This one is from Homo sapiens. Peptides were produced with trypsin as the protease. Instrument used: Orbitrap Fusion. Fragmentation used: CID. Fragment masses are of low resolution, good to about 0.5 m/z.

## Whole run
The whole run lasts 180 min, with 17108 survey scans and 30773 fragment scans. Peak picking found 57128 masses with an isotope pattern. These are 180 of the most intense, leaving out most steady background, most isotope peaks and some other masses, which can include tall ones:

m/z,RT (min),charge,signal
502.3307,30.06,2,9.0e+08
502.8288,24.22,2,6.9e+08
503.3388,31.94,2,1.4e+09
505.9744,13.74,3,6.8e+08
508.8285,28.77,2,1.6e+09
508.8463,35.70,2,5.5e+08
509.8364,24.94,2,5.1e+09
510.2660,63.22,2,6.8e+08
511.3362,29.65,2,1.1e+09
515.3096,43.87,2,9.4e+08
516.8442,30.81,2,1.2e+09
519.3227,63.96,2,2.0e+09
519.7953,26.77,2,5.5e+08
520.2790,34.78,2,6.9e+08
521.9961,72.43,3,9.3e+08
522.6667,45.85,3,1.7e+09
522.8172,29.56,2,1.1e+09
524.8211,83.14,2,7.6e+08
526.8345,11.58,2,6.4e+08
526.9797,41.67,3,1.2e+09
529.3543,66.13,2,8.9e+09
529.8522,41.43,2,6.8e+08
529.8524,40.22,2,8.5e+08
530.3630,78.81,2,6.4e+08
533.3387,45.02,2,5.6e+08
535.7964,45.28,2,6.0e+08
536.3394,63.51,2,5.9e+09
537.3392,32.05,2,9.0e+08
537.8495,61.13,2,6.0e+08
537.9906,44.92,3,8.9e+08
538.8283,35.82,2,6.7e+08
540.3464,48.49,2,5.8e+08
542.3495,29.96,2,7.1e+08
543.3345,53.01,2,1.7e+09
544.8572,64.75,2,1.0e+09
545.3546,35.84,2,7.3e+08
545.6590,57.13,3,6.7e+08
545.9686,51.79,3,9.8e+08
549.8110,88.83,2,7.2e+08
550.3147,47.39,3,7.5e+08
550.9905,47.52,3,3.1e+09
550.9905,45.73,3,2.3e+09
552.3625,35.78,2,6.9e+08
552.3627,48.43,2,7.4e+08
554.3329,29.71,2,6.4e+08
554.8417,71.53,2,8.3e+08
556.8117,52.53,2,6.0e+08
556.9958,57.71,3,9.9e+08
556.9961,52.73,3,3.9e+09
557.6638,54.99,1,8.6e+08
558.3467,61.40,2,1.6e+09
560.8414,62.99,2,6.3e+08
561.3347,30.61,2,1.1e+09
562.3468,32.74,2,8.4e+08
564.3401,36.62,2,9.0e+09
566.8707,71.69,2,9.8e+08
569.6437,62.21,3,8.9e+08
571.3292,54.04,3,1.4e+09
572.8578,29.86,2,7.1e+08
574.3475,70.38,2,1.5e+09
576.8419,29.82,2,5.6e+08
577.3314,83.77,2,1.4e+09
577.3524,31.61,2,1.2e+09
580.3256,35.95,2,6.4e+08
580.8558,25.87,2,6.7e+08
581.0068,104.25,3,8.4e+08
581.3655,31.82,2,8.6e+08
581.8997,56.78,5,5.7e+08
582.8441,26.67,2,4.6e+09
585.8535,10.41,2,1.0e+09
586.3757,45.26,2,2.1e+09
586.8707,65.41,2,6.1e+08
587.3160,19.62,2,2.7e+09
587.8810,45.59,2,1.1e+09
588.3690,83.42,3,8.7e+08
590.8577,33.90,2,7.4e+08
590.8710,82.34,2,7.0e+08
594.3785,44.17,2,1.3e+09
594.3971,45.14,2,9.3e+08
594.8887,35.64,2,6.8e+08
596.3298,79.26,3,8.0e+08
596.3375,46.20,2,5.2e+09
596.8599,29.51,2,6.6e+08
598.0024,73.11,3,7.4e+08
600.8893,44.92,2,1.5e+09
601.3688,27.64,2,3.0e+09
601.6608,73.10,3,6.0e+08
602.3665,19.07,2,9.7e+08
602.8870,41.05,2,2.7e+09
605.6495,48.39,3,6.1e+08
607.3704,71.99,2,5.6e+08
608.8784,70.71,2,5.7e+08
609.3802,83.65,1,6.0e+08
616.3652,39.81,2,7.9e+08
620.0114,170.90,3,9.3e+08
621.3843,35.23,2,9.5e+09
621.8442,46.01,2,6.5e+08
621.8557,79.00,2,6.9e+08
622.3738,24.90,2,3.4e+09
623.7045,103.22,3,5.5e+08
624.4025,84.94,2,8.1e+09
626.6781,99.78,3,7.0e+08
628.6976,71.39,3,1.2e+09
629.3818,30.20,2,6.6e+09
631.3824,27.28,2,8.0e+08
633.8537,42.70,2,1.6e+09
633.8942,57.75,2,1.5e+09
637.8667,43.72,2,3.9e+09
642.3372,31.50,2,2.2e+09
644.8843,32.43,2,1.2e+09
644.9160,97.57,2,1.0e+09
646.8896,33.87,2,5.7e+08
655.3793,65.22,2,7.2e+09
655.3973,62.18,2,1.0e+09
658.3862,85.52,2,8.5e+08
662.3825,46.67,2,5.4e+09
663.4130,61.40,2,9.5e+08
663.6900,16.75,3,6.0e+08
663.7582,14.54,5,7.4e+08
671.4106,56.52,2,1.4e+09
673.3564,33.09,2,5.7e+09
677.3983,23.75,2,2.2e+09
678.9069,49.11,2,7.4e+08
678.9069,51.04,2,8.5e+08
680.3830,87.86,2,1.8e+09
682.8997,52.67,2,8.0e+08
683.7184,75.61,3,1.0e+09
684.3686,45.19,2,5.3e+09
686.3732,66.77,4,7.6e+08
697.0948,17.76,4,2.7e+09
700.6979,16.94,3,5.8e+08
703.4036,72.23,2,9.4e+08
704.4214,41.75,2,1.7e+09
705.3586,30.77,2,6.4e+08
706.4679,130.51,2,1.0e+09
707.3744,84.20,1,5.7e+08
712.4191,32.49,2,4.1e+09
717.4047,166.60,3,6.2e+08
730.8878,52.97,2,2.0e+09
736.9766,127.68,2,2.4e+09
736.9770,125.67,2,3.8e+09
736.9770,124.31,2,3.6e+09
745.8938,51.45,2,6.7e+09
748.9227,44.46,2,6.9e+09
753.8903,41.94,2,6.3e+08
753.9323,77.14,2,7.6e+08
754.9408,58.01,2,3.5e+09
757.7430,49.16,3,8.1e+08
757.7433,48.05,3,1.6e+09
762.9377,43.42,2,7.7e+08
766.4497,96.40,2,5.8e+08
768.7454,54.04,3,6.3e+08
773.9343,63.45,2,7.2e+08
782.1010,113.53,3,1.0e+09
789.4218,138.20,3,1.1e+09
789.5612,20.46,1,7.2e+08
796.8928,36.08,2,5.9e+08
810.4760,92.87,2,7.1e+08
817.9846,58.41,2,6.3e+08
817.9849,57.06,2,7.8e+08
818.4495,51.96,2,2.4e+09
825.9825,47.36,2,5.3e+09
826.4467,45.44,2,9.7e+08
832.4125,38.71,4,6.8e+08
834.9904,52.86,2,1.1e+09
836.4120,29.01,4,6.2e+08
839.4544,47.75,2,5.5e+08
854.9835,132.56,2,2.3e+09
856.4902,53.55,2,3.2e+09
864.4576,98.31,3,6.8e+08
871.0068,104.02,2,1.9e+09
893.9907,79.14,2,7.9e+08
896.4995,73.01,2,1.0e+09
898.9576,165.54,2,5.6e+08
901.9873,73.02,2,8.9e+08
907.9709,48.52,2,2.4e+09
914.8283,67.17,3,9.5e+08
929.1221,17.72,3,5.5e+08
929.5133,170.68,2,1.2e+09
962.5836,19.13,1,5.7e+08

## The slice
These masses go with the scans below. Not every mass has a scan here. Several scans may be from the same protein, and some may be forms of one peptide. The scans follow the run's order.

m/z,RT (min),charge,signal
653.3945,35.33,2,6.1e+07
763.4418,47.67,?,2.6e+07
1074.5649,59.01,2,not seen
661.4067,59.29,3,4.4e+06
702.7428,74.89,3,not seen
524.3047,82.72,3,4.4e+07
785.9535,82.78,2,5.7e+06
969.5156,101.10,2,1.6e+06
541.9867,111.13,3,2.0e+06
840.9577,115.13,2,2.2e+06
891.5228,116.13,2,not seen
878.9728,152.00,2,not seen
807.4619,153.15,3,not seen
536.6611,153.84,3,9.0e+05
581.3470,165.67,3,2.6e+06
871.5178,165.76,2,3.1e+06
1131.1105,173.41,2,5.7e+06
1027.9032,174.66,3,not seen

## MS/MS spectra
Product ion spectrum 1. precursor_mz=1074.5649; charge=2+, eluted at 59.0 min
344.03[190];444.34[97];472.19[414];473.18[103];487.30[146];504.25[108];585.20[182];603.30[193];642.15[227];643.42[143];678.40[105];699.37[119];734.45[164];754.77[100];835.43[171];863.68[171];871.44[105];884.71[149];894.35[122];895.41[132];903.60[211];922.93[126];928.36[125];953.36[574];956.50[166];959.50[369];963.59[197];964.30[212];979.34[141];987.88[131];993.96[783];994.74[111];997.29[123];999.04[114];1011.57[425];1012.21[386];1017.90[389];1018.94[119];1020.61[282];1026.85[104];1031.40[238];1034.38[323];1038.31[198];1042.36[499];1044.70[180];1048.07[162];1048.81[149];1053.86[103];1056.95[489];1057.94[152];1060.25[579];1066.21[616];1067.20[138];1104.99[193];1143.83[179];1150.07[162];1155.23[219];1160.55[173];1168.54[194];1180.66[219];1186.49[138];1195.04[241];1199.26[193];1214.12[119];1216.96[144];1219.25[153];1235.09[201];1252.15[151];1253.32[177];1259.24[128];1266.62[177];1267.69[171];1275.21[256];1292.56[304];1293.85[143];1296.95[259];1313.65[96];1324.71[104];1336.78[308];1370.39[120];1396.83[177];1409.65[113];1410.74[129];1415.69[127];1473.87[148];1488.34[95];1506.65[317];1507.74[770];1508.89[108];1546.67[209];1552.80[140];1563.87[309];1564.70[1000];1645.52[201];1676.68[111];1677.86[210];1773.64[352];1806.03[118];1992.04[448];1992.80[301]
Candidate peptides:
#1 (tmt)-NQIGPGC(cam)QTQTMVQK(tmt) (confidence 0.99)
Annotated peaks: b2 = 472.19, y11 = 1506.65, y12 = 1563.87, b4 = 642.15, y12-NH3 = 1546.67, y6 = 963.59, b9-NH3 = 1168.54, y3 = 603.30, b1 = 344.03, b3 = 585.20, y5 = 835.43, b7 = 956.50, y4 = 734.45, y2-NH3 = 487.30, y10 = 1409.65, y13 = 1676.68, y2 = 504.25, b2+i = 473.18, a2 = 444.34, b10 = 1313.65

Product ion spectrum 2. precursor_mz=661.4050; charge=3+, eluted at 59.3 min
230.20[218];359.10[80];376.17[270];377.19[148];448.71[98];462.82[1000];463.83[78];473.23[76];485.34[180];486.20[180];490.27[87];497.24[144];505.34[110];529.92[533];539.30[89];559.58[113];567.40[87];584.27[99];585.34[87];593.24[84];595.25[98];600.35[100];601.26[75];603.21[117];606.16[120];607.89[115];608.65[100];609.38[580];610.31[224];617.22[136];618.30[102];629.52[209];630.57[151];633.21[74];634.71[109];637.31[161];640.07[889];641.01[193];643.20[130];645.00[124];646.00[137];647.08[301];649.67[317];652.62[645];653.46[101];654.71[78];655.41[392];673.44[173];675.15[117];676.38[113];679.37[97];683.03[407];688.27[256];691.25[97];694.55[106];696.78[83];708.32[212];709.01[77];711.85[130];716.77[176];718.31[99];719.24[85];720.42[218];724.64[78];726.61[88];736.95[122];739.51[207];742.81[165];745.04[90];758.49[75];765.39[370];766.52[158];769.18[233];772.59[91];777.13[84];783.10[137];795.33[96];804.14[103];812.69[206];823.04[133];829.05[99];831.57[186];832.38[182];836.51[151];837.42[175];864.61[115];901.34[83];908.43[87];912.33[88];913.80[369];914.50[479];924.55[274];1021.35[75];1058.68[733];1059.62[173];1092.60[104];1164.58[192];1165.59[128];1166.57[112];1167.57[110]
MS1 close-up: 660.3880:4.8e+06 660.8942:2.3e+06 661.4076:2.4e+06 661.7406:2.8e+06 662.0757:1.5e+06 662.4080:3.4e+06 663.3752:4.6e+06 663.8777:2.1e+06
Candidate peptides:
#1 (tmt)-EAHK(tmt)PPVFIEK(tmt) (confidence 0.99)
Annotated peaks: b4^2 = 462.82, y7 = 1058.68, b7^2 = 609.38, y7^2 = 529.92, b8^2 = 683.03, parent-H2O^3 = 655.41, y4 = 765.39, b4 = 924.55, y1 = 376.17, y8^2 = 708.32, b9^2 = 739.51, y10^2 = 812.69, y7+i = 1059.62, y4+i = 766.52, y5 = 864.61, y2 = 505.34, y3-H2O or b7-H2O^2 = 600.35, a3 = 539.30, b3 = 567.40, y9^2 = 777.13, b1 = 359.10, b5 = 1021.35

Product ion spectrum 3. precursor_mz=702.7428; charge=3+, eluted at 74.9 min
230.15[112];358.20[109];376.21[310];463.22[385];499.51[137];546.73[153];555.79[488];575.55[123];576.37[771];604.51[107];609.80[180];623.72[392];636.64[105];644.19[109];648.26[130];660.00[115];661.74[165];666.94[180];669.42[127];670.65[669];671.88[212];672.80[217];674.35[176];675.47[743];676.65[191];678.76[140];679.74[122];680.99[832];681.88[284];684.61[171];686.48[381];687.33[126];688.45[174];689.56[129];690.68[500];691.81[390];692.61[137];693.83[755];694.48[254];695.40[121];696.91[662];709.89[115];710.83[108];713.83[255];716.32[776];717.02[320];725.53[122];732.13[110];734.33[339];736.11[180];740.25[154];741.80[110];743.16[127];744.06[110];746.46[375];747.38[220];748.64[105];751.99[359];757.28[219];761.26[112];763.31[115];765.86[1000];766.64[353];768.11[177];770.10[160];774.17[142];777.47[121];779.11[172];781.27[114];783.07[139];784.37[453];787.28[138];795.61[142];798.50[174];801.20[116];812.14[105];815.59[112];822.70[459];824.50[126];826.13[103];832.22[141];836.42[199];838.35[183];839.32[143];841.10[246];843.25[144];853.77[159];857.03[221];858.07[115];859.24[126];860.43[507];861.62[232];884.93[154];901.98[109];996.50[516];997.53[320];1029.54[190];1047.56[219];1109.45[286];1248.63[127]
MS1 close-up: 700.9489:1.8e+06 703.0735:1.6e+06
Candidate peptides:
#1 (tmt)-LAQQNPDLHNAVLSK(tmt) (confidence 0.99)
Annotated peaks: b12^2 = 765.86, b10^2 = 680.99, b11^2 = 716.32, y3 = 576.37, y4 = 675.47, parent-H2O^3 = 696.91, b7 = 996.50, y6 = 860.43, y8^2 or b8^2 = 555.79, b13^2 = 822.70, b5 = 784.37, b9^2 = 623.72, y2 = 463.22, y5 = 746.46, y1 = 376.21, y6+i = 861.62, b14-H2O^2 = 857.03, y5+i = 747.38, y4+i = 676.65, y12^2 = 783.07, y7^2 = 499.51, y1-H2O = 358.20

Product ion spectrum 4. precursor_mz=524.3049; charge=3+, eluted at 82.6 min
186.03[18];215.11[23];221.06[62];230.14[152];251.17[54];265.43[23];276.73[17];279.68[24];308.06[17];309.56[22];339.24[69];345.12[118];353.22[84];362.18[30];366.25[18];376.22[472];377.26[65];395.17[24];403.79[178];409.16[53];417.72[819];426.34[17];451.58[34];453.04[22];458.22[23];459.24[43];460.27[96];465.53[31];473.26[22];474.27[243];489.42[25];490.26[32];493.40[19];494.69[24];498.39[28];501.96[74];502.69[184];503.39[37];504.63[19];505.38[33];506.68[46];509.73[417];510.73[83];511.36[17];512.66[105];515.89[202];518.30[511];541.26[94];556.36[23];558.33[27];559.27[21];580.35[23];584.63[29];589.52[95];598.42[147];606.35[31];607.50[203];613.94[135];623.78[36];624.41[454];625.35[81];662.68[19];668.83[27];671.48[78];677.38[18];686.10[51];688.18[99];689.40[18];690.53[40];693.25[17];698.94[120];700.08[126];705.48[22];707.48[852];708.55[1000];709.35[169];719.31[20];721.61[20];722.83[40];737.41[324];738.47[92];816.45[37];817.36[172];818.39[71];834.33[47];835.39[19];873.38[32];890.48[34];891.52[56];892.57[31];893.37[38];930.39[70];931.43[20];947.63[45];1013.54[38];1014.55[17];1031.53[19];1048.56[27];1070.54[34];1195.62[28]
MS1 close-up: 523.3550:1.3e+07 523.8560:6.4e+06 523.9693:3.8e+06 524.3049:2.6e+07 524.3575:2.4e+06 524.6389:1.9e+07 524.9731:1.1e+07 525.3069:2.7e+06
Candidate peptides:
#1 (tmt)-DRGFELTFK(tmt) (confidence 0.99)
Annotated peaks: b5^2 = 417.72, parent-H2O^3 = 518.30, y1 = 376.22, y3 = 624.41, y4 = 737.41, b6^2 = 474.27, b7-H2O^2 = 515.89, b5-NH3 = 817.36, b8^2 = 598.42, y8^2 = 613.94, b1 = 345.12, b8-H2O^2 = 589.52, b3-NH3 = 541.26, y4+i = 738.47, b4^2 = 353.22, y3+i = 625.35, b5-NH3+i = 818.39, y1+i = 377.26, b5 = 834.33, b6 = 947.63, y6 = 1013.54, y7 = 1070.54, y3-H2O = 606.35, b8 = 1195.62, b7 = 1048.56, b3 = 558.33, a2 = 473.26, b4 = 705.48, b5+i = 835.39, y6+i = 1014.55

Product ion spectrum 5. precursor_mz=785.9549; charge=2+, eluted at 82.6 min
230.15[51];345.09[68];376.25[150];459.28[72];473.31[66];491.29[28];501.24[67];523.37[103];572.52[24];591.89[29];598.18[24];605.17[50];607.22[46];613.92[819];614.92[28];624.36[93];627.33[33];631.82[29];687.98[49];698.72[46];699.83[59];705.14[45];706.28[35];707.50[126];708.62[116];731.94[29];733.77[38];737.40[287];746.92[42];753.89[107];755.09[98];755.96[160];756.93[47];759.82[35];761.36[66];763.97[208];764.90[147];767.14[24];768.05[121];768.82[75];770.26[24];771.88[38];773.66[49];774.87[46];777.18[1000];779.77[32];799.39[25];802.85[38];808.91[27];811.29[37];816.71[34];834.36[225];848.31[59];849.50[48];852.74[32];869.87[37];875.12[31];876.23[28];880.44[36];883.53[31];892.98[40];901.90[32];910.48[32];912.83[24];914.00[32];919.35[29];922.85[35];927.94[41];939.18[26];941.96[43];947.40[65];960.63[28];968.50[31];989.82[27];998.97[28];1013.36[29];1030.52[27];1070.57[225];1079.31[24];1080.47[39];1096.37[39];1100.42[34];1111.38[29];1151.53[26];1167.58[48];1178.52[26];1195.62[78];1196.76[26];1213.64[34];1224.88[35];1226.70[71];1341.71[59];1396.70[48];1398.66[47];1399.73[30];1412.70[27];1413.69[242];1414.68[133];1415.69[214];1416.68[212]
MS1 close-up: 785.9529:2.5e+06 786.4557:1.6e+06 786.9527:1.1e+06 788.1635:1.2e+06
The same neutral mass as scan 4, at another charge and at about the same time. Recurring here: scan 4's b5, b6, b8, y1, y3, y4, y7 and y8^2.
Candidate peptides:
#1 (tmt)-DRGFELTFK(tmt) (confidence 0.99)
Annotated peaks: parent-H2O^2 = 777.18, y8^2 = 613.92, y4 = 737.40, b5 = 834.36, y7 = 1070.57, y1 = 376.25, y2 = 523.37, y3 = 624.36, b8 = 1195.62, y8 = 1226.70, b1 = 345.09, b2 = 501.24, a2 = 473.31, b6 = 947.40, a8 = 1167.58, b7-H2O = 1030.52, b8+i = 1196.76, b8-NH3 = 1178.52

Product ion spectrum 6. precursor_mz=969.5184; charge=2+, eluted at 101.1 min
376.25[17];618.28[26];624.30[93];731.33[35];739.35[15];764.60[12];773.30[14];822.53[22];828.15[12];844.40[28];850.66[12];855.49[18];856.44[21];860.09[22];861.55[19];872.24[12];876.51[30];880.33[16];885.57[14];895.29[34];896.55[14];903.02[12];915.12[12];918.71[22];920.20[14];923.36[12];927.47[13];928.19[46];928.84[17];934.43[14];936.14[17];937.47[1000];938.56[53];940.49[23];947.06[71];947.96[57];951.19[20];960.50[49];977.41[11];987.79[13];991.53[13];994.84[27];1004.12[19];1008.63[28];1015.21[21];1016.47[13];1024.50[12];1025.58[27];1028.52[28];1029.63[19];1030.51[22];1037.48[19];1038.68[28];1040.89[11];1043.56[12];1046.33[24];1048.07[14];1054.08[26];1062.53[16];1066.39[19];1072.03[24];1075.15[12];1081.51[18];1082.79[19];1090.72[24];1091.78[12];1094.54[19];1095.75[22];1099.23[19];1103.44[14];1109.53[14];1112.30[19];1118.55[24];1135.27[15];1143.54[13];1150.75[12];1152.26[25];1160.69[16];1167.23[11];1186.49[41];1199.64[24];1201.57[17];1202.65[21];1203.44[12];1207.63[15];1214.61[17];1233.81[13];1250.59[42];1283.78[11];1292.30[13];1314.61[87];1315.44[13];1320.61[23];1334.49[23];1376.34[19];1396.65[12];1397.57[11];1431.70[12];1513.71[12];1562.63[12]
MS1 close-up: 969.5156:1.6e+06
Candidate peptides:
#1 (tmt)-MQELLM(ox)AHDFTK(tmt) (confidence 0.90)
Annotated peaks: y3 = 624.30, b9 = 1314.61, parent-H2O^2 = 960.50, b4 = 731.33, y5 = 876.51, b5 = 844.40, b3 = 618.28, b8 = 1199.64, y9 = 1320.61, b9+i = 1315.44

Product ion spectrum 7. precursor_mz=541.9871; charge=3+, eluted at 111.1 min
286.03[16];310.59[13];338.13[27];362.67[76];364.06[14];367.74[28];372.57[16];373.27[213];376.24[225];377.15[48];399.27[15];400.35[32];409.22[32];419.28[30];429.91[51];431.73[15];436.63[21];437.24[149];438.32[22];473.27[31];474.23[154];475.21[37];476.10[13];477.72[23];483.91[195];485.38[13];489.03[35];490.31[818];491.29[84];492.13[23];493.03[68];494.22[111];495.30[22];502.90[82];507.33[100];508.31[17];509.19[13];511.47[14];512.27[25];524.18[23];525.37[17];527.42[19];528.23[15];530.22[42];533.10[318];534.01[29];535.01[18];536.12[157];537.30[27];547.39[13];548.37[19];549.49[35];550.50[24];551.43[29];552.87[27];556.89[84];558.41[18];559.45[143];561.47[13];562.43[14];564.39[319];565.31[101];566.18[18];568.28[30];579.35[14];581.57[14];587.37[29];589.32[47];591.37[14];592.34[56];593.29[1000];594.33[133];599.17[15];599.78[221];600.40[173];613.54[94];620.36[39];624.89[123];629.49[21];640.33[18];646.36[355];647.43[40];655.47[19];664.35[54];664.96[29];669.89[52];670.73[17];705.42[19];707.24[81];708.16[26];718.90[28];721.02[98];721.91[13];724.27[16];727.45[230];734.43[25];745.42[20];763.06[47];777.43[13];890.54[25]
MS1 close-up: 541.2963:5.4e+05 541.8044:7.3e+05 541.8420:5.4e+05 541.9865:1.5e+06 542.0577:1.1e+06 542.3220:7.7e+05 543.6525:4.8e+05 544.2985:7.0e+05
Candidate peptides:
#1 VADLLQHINLMK(tmt) (confidence 0.99)
Annotated peaks: y2-NH3 = 490.31, y10^2 = 727.45, y1 = 376.24, parent-H2O^3 = 536.12, b10^2 = 559.45, b11^2 = 624.89, y2 = 507.33, y8^2 = 613.54, y2-NH3+i = 491.29, y7^2 = 556.89, b9^2 = 502.90, y9^2 = 669.89, y1+i = 377.15, y11^2 = 763.06, y3 = 620.36, b5 = 512.27, y4 = 734.43, b8 = 890.54, y2+i = 508.31

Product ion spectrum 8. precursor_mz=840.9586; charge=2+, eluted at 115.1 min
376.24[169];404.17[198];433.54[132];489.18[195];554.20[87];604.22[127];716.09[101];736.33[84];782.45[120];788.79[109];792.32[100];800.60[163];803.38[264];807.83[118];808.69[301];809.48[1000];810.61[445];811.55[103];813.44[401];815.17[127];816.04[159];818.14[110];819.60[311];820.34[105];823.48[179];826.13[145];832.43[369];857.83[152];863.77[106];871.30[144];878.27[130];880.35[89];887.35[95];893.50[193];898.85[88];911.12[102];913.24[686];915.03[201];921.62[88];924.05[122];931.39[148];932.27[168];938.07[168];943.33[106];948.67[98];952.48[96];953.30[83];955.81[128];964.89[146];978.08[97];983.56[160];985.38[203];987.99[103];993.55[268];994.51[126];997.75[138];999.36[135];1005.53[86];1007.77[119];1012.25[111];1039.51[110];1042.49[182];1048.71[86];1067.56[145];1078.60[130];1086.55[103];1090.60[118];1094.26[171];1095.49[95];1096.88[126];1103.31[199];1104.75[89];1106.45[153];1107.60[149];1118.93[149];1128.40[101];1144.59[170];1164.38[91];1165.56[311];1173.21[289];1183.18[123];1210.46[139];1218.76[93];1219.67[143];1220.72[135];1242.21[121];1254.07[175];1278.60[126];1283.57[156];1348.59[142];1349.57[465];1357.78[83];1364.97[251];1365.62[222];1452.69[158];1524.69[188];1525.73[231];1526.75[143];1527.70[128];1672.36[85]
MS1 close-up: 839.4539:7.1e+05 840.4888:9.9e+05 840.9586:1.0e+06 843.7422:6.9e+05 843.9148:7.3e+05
Candidate peptides:
#1 (tmt)-SSISFQNIIEGTR (confidence 0.90)
Annotated peaks: b7 = 993.55, b2 = 404.17, a2 = 376.24, b8 = 1106.45, b9 = 1219.67, b10 = 1348.59, b9+i = 1220.72, b4 = 604.22, b7+i = 994.51

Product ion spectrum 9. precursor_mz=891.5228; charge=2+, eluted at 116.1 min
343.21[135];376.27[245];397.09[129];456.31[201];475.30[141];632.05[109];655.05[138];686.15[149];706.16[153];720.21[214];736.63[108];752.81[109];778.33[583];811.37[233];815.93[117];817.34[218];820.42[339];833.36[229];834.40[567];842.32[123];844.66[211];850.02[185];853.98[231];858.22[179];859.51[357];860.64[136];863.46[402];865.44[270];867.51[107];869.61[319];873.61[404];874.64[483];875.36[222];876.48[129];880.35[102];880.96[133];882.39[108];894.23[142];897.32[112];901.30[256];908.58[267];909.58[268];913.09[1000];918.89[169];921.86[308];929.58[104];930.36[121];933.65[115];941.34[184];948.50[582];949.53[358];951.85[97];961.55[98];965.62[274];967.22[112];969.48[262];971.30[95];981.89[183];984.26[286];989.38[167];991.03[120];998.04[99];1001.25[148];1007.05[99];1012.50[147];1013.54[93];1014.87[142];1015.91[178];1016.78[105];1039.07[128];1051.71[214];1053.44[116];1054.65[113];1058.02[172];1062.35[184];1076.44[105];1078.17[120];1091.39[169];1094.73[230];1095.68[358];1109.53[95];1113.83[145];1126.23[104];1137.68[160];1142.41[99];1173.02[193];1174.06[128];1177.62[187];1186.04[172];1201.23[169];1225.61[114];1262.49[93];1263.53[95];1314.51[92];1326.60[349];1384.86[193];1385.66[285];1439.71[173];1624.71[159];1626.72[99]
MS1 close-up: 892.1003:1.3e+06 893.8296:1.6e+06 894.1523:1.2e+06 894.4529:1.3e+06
Candidate peptides:
#1 (tmt)-LITYLDQTTQK(tmt) (confidence 0.99)
Annotated peaks: b6 = 948.50, y5 = 834.40, y9 = 1326.60, y1 = 376.27, b2 = 456.31, b8 = 1177.62, y10 = 1439.71, y6^2 = 475.30, b1 = 343.21, y8 = 1225.61, parent-H2O^2 = 882.39

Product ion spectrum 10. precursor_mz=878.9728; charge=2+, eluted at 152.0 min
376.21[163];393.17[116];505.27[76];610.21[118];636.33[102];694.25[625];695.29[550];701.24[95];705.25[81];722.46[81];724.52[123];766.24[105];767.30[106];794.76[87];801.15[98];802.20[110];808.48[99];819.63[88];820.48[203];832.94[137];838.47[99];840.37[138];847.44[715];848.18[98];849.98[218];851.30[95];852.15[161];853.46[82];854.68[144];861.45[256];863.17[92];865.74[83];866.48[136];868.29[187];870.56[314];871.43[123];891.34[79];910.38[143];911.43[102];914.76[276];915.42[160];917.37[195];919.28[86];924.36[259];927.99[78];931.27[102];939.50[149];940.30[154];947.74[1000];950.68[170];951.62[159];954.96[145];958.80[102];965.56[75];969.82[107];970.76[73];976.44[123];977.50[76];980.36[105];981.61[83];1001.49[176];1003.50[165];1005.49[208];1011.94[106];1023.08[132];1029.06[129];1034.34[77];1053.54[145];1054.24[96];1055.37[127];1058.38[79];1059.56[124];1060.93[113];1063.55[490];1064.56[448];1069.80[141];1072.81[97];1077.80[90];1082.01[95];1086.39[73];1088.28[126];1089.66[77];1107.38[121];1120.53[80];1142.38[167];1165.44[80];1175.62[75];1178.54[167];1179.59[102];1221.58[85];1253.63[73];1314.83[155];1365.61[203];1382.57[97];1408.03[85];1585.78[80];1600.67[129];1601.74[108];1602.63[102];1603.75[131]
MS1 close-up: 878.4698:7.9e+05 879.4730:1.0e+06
Candidate peptides:
#1 (tmt)-YWDLMNLSEK(tmt) (confidence 0.90)
Annotated peaks: b3 = 694.25, y7 = 1063.55, y8 = 1178.54, y1 = 376.21, b1 = 393.17, y8+i = 1179.59, y4 = 705.25, b7 = 1165.44, b6-H2O = 1034.34, y2 = 505.27

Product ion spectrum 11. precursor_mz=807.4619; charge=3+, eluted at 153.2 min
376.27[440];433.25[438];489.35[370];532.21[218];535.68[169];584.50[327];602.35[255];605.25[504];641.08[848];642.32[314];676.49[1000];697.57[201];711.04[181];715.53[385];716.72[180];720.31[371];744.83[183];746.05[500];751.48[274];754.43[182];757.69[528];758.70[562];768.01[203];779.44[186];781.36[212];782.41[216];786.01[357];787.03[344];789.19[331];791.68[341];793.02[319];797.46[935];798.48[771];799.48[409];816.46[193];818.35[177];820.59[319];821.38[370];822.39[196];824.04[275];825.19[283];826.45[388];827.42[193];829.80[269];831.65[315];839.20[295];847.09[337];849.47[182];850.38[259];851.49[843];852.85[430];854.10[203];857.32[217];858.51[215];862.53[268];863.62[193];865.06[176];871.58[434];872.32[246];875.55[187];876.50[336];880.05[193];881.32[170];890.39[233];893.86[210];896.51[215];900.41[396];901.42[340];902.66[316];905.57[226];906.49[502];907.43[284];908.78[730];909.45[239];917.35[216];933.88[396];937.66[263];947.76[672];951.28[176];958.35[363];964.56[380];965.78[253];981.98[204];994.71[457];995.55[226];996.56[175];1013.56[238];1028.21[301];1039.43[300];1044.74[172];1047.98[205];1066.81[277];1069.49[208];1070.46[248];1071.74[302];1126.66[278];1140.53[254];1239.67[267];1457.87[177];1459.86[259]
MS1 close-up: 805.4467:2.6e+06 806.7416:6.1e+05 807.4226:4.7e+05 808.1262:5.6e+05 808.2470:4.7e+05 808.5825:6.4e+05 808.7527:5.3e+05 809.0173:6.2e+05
Candidate peptides:
#1 (tmt)-RIITIPPFLAYGEDGDGK(tmt) (confidence 0.90)
Annotated peaks: b10^2 = 676.49, b9^2 = 641.08, b13^2 = 851.49, b14^2 = 908.78, y4 = 605.25, y7 = 906.49, b16^2 = 994.71, y1 = 376.27, y2 = 433.25, b5 = 826.45, y5 = 720.31, b8^2 or a3 = 584.50, y7+i = 907.43, y9 = 1140.53, y8 = 1069.49, b5+i = 827.42, y6 = 849.47

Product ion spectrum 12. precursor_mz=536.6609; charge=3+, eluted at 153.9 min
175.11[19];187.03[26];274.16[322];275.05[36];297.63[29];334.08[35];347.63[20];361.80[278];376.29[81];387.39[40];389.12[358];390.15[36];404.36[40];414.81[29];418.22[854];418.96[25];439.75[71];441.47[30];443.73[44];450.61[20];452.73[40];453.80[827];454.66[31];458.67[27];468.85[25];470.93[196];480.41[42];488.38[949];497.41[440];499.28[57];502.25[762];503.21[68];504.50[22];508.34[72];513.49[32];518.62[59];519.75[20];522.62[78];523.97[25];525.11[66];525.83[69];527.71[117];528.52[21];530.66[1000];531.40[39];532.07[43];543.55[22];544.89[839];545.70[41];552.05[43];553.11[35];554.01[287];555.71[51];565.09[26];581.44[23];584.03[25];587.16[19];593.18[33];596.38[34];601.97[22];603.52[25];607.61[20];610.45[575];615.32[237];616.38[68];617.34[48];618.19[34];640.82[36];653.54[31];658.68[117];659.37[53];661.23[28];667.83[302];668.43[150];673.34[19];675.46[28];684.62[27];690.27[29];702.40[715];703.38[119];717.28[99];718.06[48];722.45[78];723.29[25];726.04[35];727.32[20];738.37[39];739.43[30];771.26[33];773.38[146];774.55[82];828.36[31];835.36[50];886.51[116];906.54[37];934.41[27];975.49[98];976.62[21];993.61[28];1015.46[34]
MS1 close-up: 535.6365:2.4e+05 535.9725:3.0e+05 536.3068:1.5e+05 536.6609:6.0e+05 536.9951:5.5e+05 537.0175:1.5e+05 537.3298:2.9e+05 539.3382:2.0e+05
Candidate peptides:
#1 (tmt)-HILELASILDVR (confidence 0.99)
Annotated peaks: parent-H2O^3 = 530.66, b7-H2O^2 = 488.38, b5^2 = 418.22, b8-H2O^2 = 544.89, b6^2 = 453.80, y4 = 502.25, y6 = 702.40, b9^2 = 610.45, b7^2 = 497.41, y3 = 389.12, y2 = 274.16, b10^2 = 667.83, b8^2 = 554.01, b4^2 = 361.80, y5 = 615.32, y7 = 773.38, y6+i = 703.38, y8 = 886.51, b11^2 = 717.28, b7-H2O = 975.49, y7+i = 774.55, b4 = 722.45, y5+i = 616.38, y4+i = 503.21, y8^2 = 443.73, b6 = 906.54, y3+i = 390.15, y9 = 1015.46, b7 = 993.61, b4+i = 723.29, b7-H2O+i = 976.62, y1 = 175.11

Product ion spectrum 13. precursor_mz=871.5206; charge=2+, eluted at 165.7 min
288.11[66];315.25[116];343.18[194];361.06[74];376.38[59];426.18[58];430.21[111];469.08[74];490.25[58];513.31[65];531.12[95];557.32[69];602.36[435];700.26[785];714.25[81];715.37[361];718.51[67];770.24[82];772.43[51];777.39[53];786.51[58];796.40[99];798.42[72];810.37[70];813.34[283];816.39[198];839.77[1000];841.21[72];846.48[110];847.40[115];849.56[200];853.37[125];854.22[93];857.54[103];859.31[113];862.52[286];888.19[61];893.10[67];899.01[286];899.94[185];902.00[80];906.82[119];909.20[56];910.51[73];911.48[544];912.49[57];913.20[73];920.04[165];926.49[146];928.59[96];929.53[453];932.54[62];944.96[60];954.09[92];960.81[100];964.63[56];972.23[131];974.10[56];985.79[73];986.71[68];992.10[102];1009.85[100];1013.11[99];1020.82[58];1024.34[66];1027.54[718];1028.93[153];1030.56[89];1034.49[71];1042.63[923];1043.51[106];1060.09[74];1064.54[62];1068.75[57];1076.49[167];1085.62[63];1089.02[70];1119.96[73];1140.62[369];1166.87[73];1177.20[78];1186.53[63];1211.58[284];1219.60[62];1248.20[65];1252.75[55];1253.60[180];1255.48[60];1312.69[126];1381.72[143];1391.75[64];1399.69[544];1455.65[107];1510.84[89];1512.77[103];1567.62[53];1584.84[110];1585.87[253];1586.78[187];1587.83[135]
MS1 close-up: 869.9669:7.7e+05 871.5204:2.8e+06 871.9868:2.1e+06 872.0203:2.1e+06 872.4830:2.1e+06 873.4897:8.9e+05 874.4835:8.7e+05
Candidate peptides:
#1 (tmt)-LSTAITLLPLEEGR (confidence 0.99)
Annotated peaks: b8 = 1042.63, y6 = 700.26, y9 = 1027.54, y13 = 1399.69, b7-H2O = 911.48, b7 = 929.53, b4 = 602.36, y10 = 1140.62, b5 = 715.37, parent-H2O^2 = 862.52, y11 = 1211.58, y7 = 813.34, b6 = 816.39, b1 = 343.18, y8 = 926.49, b11 or y13-H2O = 1381.72, y12 = 1312.69, a1 = 315.25, b2 = 430.21, b8+i = 1043.51, y7-NH3 = 796.40, b3 = 531.12, b12 = 1510.84, y3 = 361.06, b6-H2O = 798.42, b3-H2O = 513.31, y4 = 490.25, b7-H2O+i = 912.49, b10 = 1252.75

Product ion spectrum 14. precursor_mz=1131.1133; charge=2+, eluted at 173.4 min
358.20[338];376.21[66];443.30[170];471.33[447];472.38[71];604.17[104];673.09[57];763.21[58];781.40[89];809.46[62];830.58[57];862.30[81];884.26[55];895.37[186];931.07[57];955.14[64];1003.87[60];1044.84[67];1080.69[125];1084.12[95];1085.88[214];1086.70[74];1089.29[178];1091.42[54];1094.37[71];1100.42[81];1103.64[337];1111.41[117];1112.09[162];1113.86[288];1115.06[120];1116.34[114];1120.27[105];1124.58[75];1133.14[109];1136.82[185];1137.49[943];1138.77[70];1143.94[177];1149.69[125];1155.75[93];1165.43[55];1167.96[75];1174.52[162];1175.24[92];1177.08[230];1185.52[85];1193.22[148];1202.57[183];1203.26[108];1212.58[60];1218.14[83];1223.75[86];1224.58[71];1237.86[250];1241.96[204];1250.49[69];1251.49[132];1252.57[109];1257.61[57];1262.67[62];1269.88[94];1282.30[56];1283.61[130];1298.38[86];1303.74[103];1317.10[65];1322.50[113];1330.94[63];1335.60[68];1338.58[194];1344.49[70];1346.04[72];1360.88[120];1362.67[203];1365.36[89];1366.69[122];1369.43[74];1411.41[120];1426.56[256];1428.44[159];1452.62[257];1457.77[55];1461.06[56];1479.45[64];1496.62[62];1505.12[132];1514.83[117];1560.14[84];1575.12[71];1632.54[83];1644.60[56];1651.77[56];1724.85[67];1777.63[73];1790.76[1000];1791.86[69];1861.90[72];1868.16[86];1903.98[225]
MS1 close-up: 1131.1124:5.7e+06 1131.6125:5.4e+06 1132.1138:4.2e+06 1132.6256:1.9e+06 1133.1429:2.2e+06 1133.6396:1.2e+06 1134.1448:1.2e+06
Candidate peptides:
#1 (tmt)-QIPLQSLDLEFGSGFQPR (confidence 0.99)
Annotated peaks: y16 = 1790.76, y10 = 1137.49, b2 = 471.33, b1 = 358.20, y13 = 1452.62, y17 = 1903.98, y8 = 895.37, a2 = 443.30, b10 = 1366.69, y11 = 1252.57, y5 = 604.17, a5 = 781.40, b8 = 1124.58, b15 = 1861.90, b2+i = 472.38, y16+i = 1791.86, b5 = 809.46

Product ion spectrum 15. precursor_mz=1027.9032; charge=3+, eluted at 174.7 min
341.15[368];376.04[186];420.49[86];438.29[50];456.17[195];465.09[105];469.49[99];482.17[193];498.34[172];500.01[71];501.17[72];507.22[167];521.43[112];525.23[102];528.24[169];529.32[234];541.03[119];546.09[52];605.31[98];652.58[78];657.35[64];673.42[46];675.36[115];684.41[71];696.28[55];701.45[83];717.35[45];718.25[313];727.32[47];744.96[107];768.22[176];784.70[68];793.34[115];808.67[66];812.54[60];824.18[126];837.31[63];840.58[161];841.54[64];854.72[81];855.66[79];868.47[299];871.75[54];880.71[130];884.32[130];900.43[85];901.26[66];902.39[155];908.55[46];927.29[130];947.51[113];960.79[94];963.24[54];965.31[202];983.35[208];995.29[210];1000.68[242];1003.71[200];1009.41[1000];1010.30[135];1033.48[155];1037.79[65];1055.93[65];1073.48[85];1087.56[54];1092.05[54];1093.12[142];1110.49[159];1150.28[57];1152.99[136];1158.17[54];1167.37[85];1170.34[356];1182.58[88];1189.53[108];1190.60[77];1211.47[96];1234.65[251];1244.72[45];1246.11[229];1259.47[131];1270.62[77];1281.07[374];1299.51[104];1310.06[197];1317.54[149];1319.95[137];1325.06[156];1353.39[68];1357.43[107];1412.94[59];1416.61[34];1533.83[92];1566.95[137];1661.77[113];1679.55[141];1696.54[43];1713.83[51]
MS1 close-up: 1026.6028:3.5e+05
Candidate peptides: unknown

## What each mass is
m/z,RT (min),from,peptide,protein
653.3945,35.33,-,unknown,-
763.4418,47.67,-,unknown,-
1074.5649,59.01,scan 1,(tmt)-NQIGPGC(cam)QTQTMVQK(tmt),PHLDB1
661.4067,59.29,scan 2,(tmt)-EAHK(tmt)PPVFIEK(tmt),PALLD
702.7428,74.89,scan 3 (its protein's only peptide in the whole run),(tmt)-LAQQNPDLHNAVLSK(tmt),SOX18 (rests on one peptide)
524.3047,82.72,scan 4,(tmt)-DRGFELTFK(tmt),DDOST
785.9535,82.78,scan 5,(tmt)-DRGFELTFK(tmt),DDOST
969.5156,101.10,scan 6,(tmt)-MQELLM(ox)AHDFTK(tmt),EHD2
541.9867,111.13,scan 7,VADLLQHINLMK(tmt),PTPRK
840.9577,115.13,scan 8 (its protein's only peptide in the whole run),(tmt)-SSISFQNIIEGTR,IRAK3 (rests on one peptide)
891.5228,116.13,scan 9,(tmt)-LITYLDQTTQK(tmt),CUL4B
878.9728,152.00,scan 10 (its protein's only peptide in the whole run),(tmt)-YWDLMNLSEK(tmt),GTPBP4 (rests on one peptide)
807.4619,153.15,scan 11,(tmt)-RIITIPPFLAYGEDGDGK(tmt),FKBP9
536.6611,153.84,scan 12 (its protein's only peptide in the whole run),(tmt)-HILELASILDVR,SCAI (rests on one peptide)
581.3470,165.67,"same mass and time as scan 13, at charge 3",(tmt)-LSTAITLLPLEEGR,PHLDB1
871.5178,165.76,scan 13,(tmt)-LSTAITLLPLEEGR,PHLDB1
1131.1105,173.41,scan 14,(tmt)-QIPLQSLDLEFGSGFQPR,EMC1
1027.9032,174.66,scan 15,unknown,-

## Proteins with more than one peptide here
- Scans 1 and 13: 2 peptides of Pleckstrin homology-like domain family B member 1 (PHLDB1, Q86UU1). These scans cover residues 7-21 and 50-63 of its 1377 residues.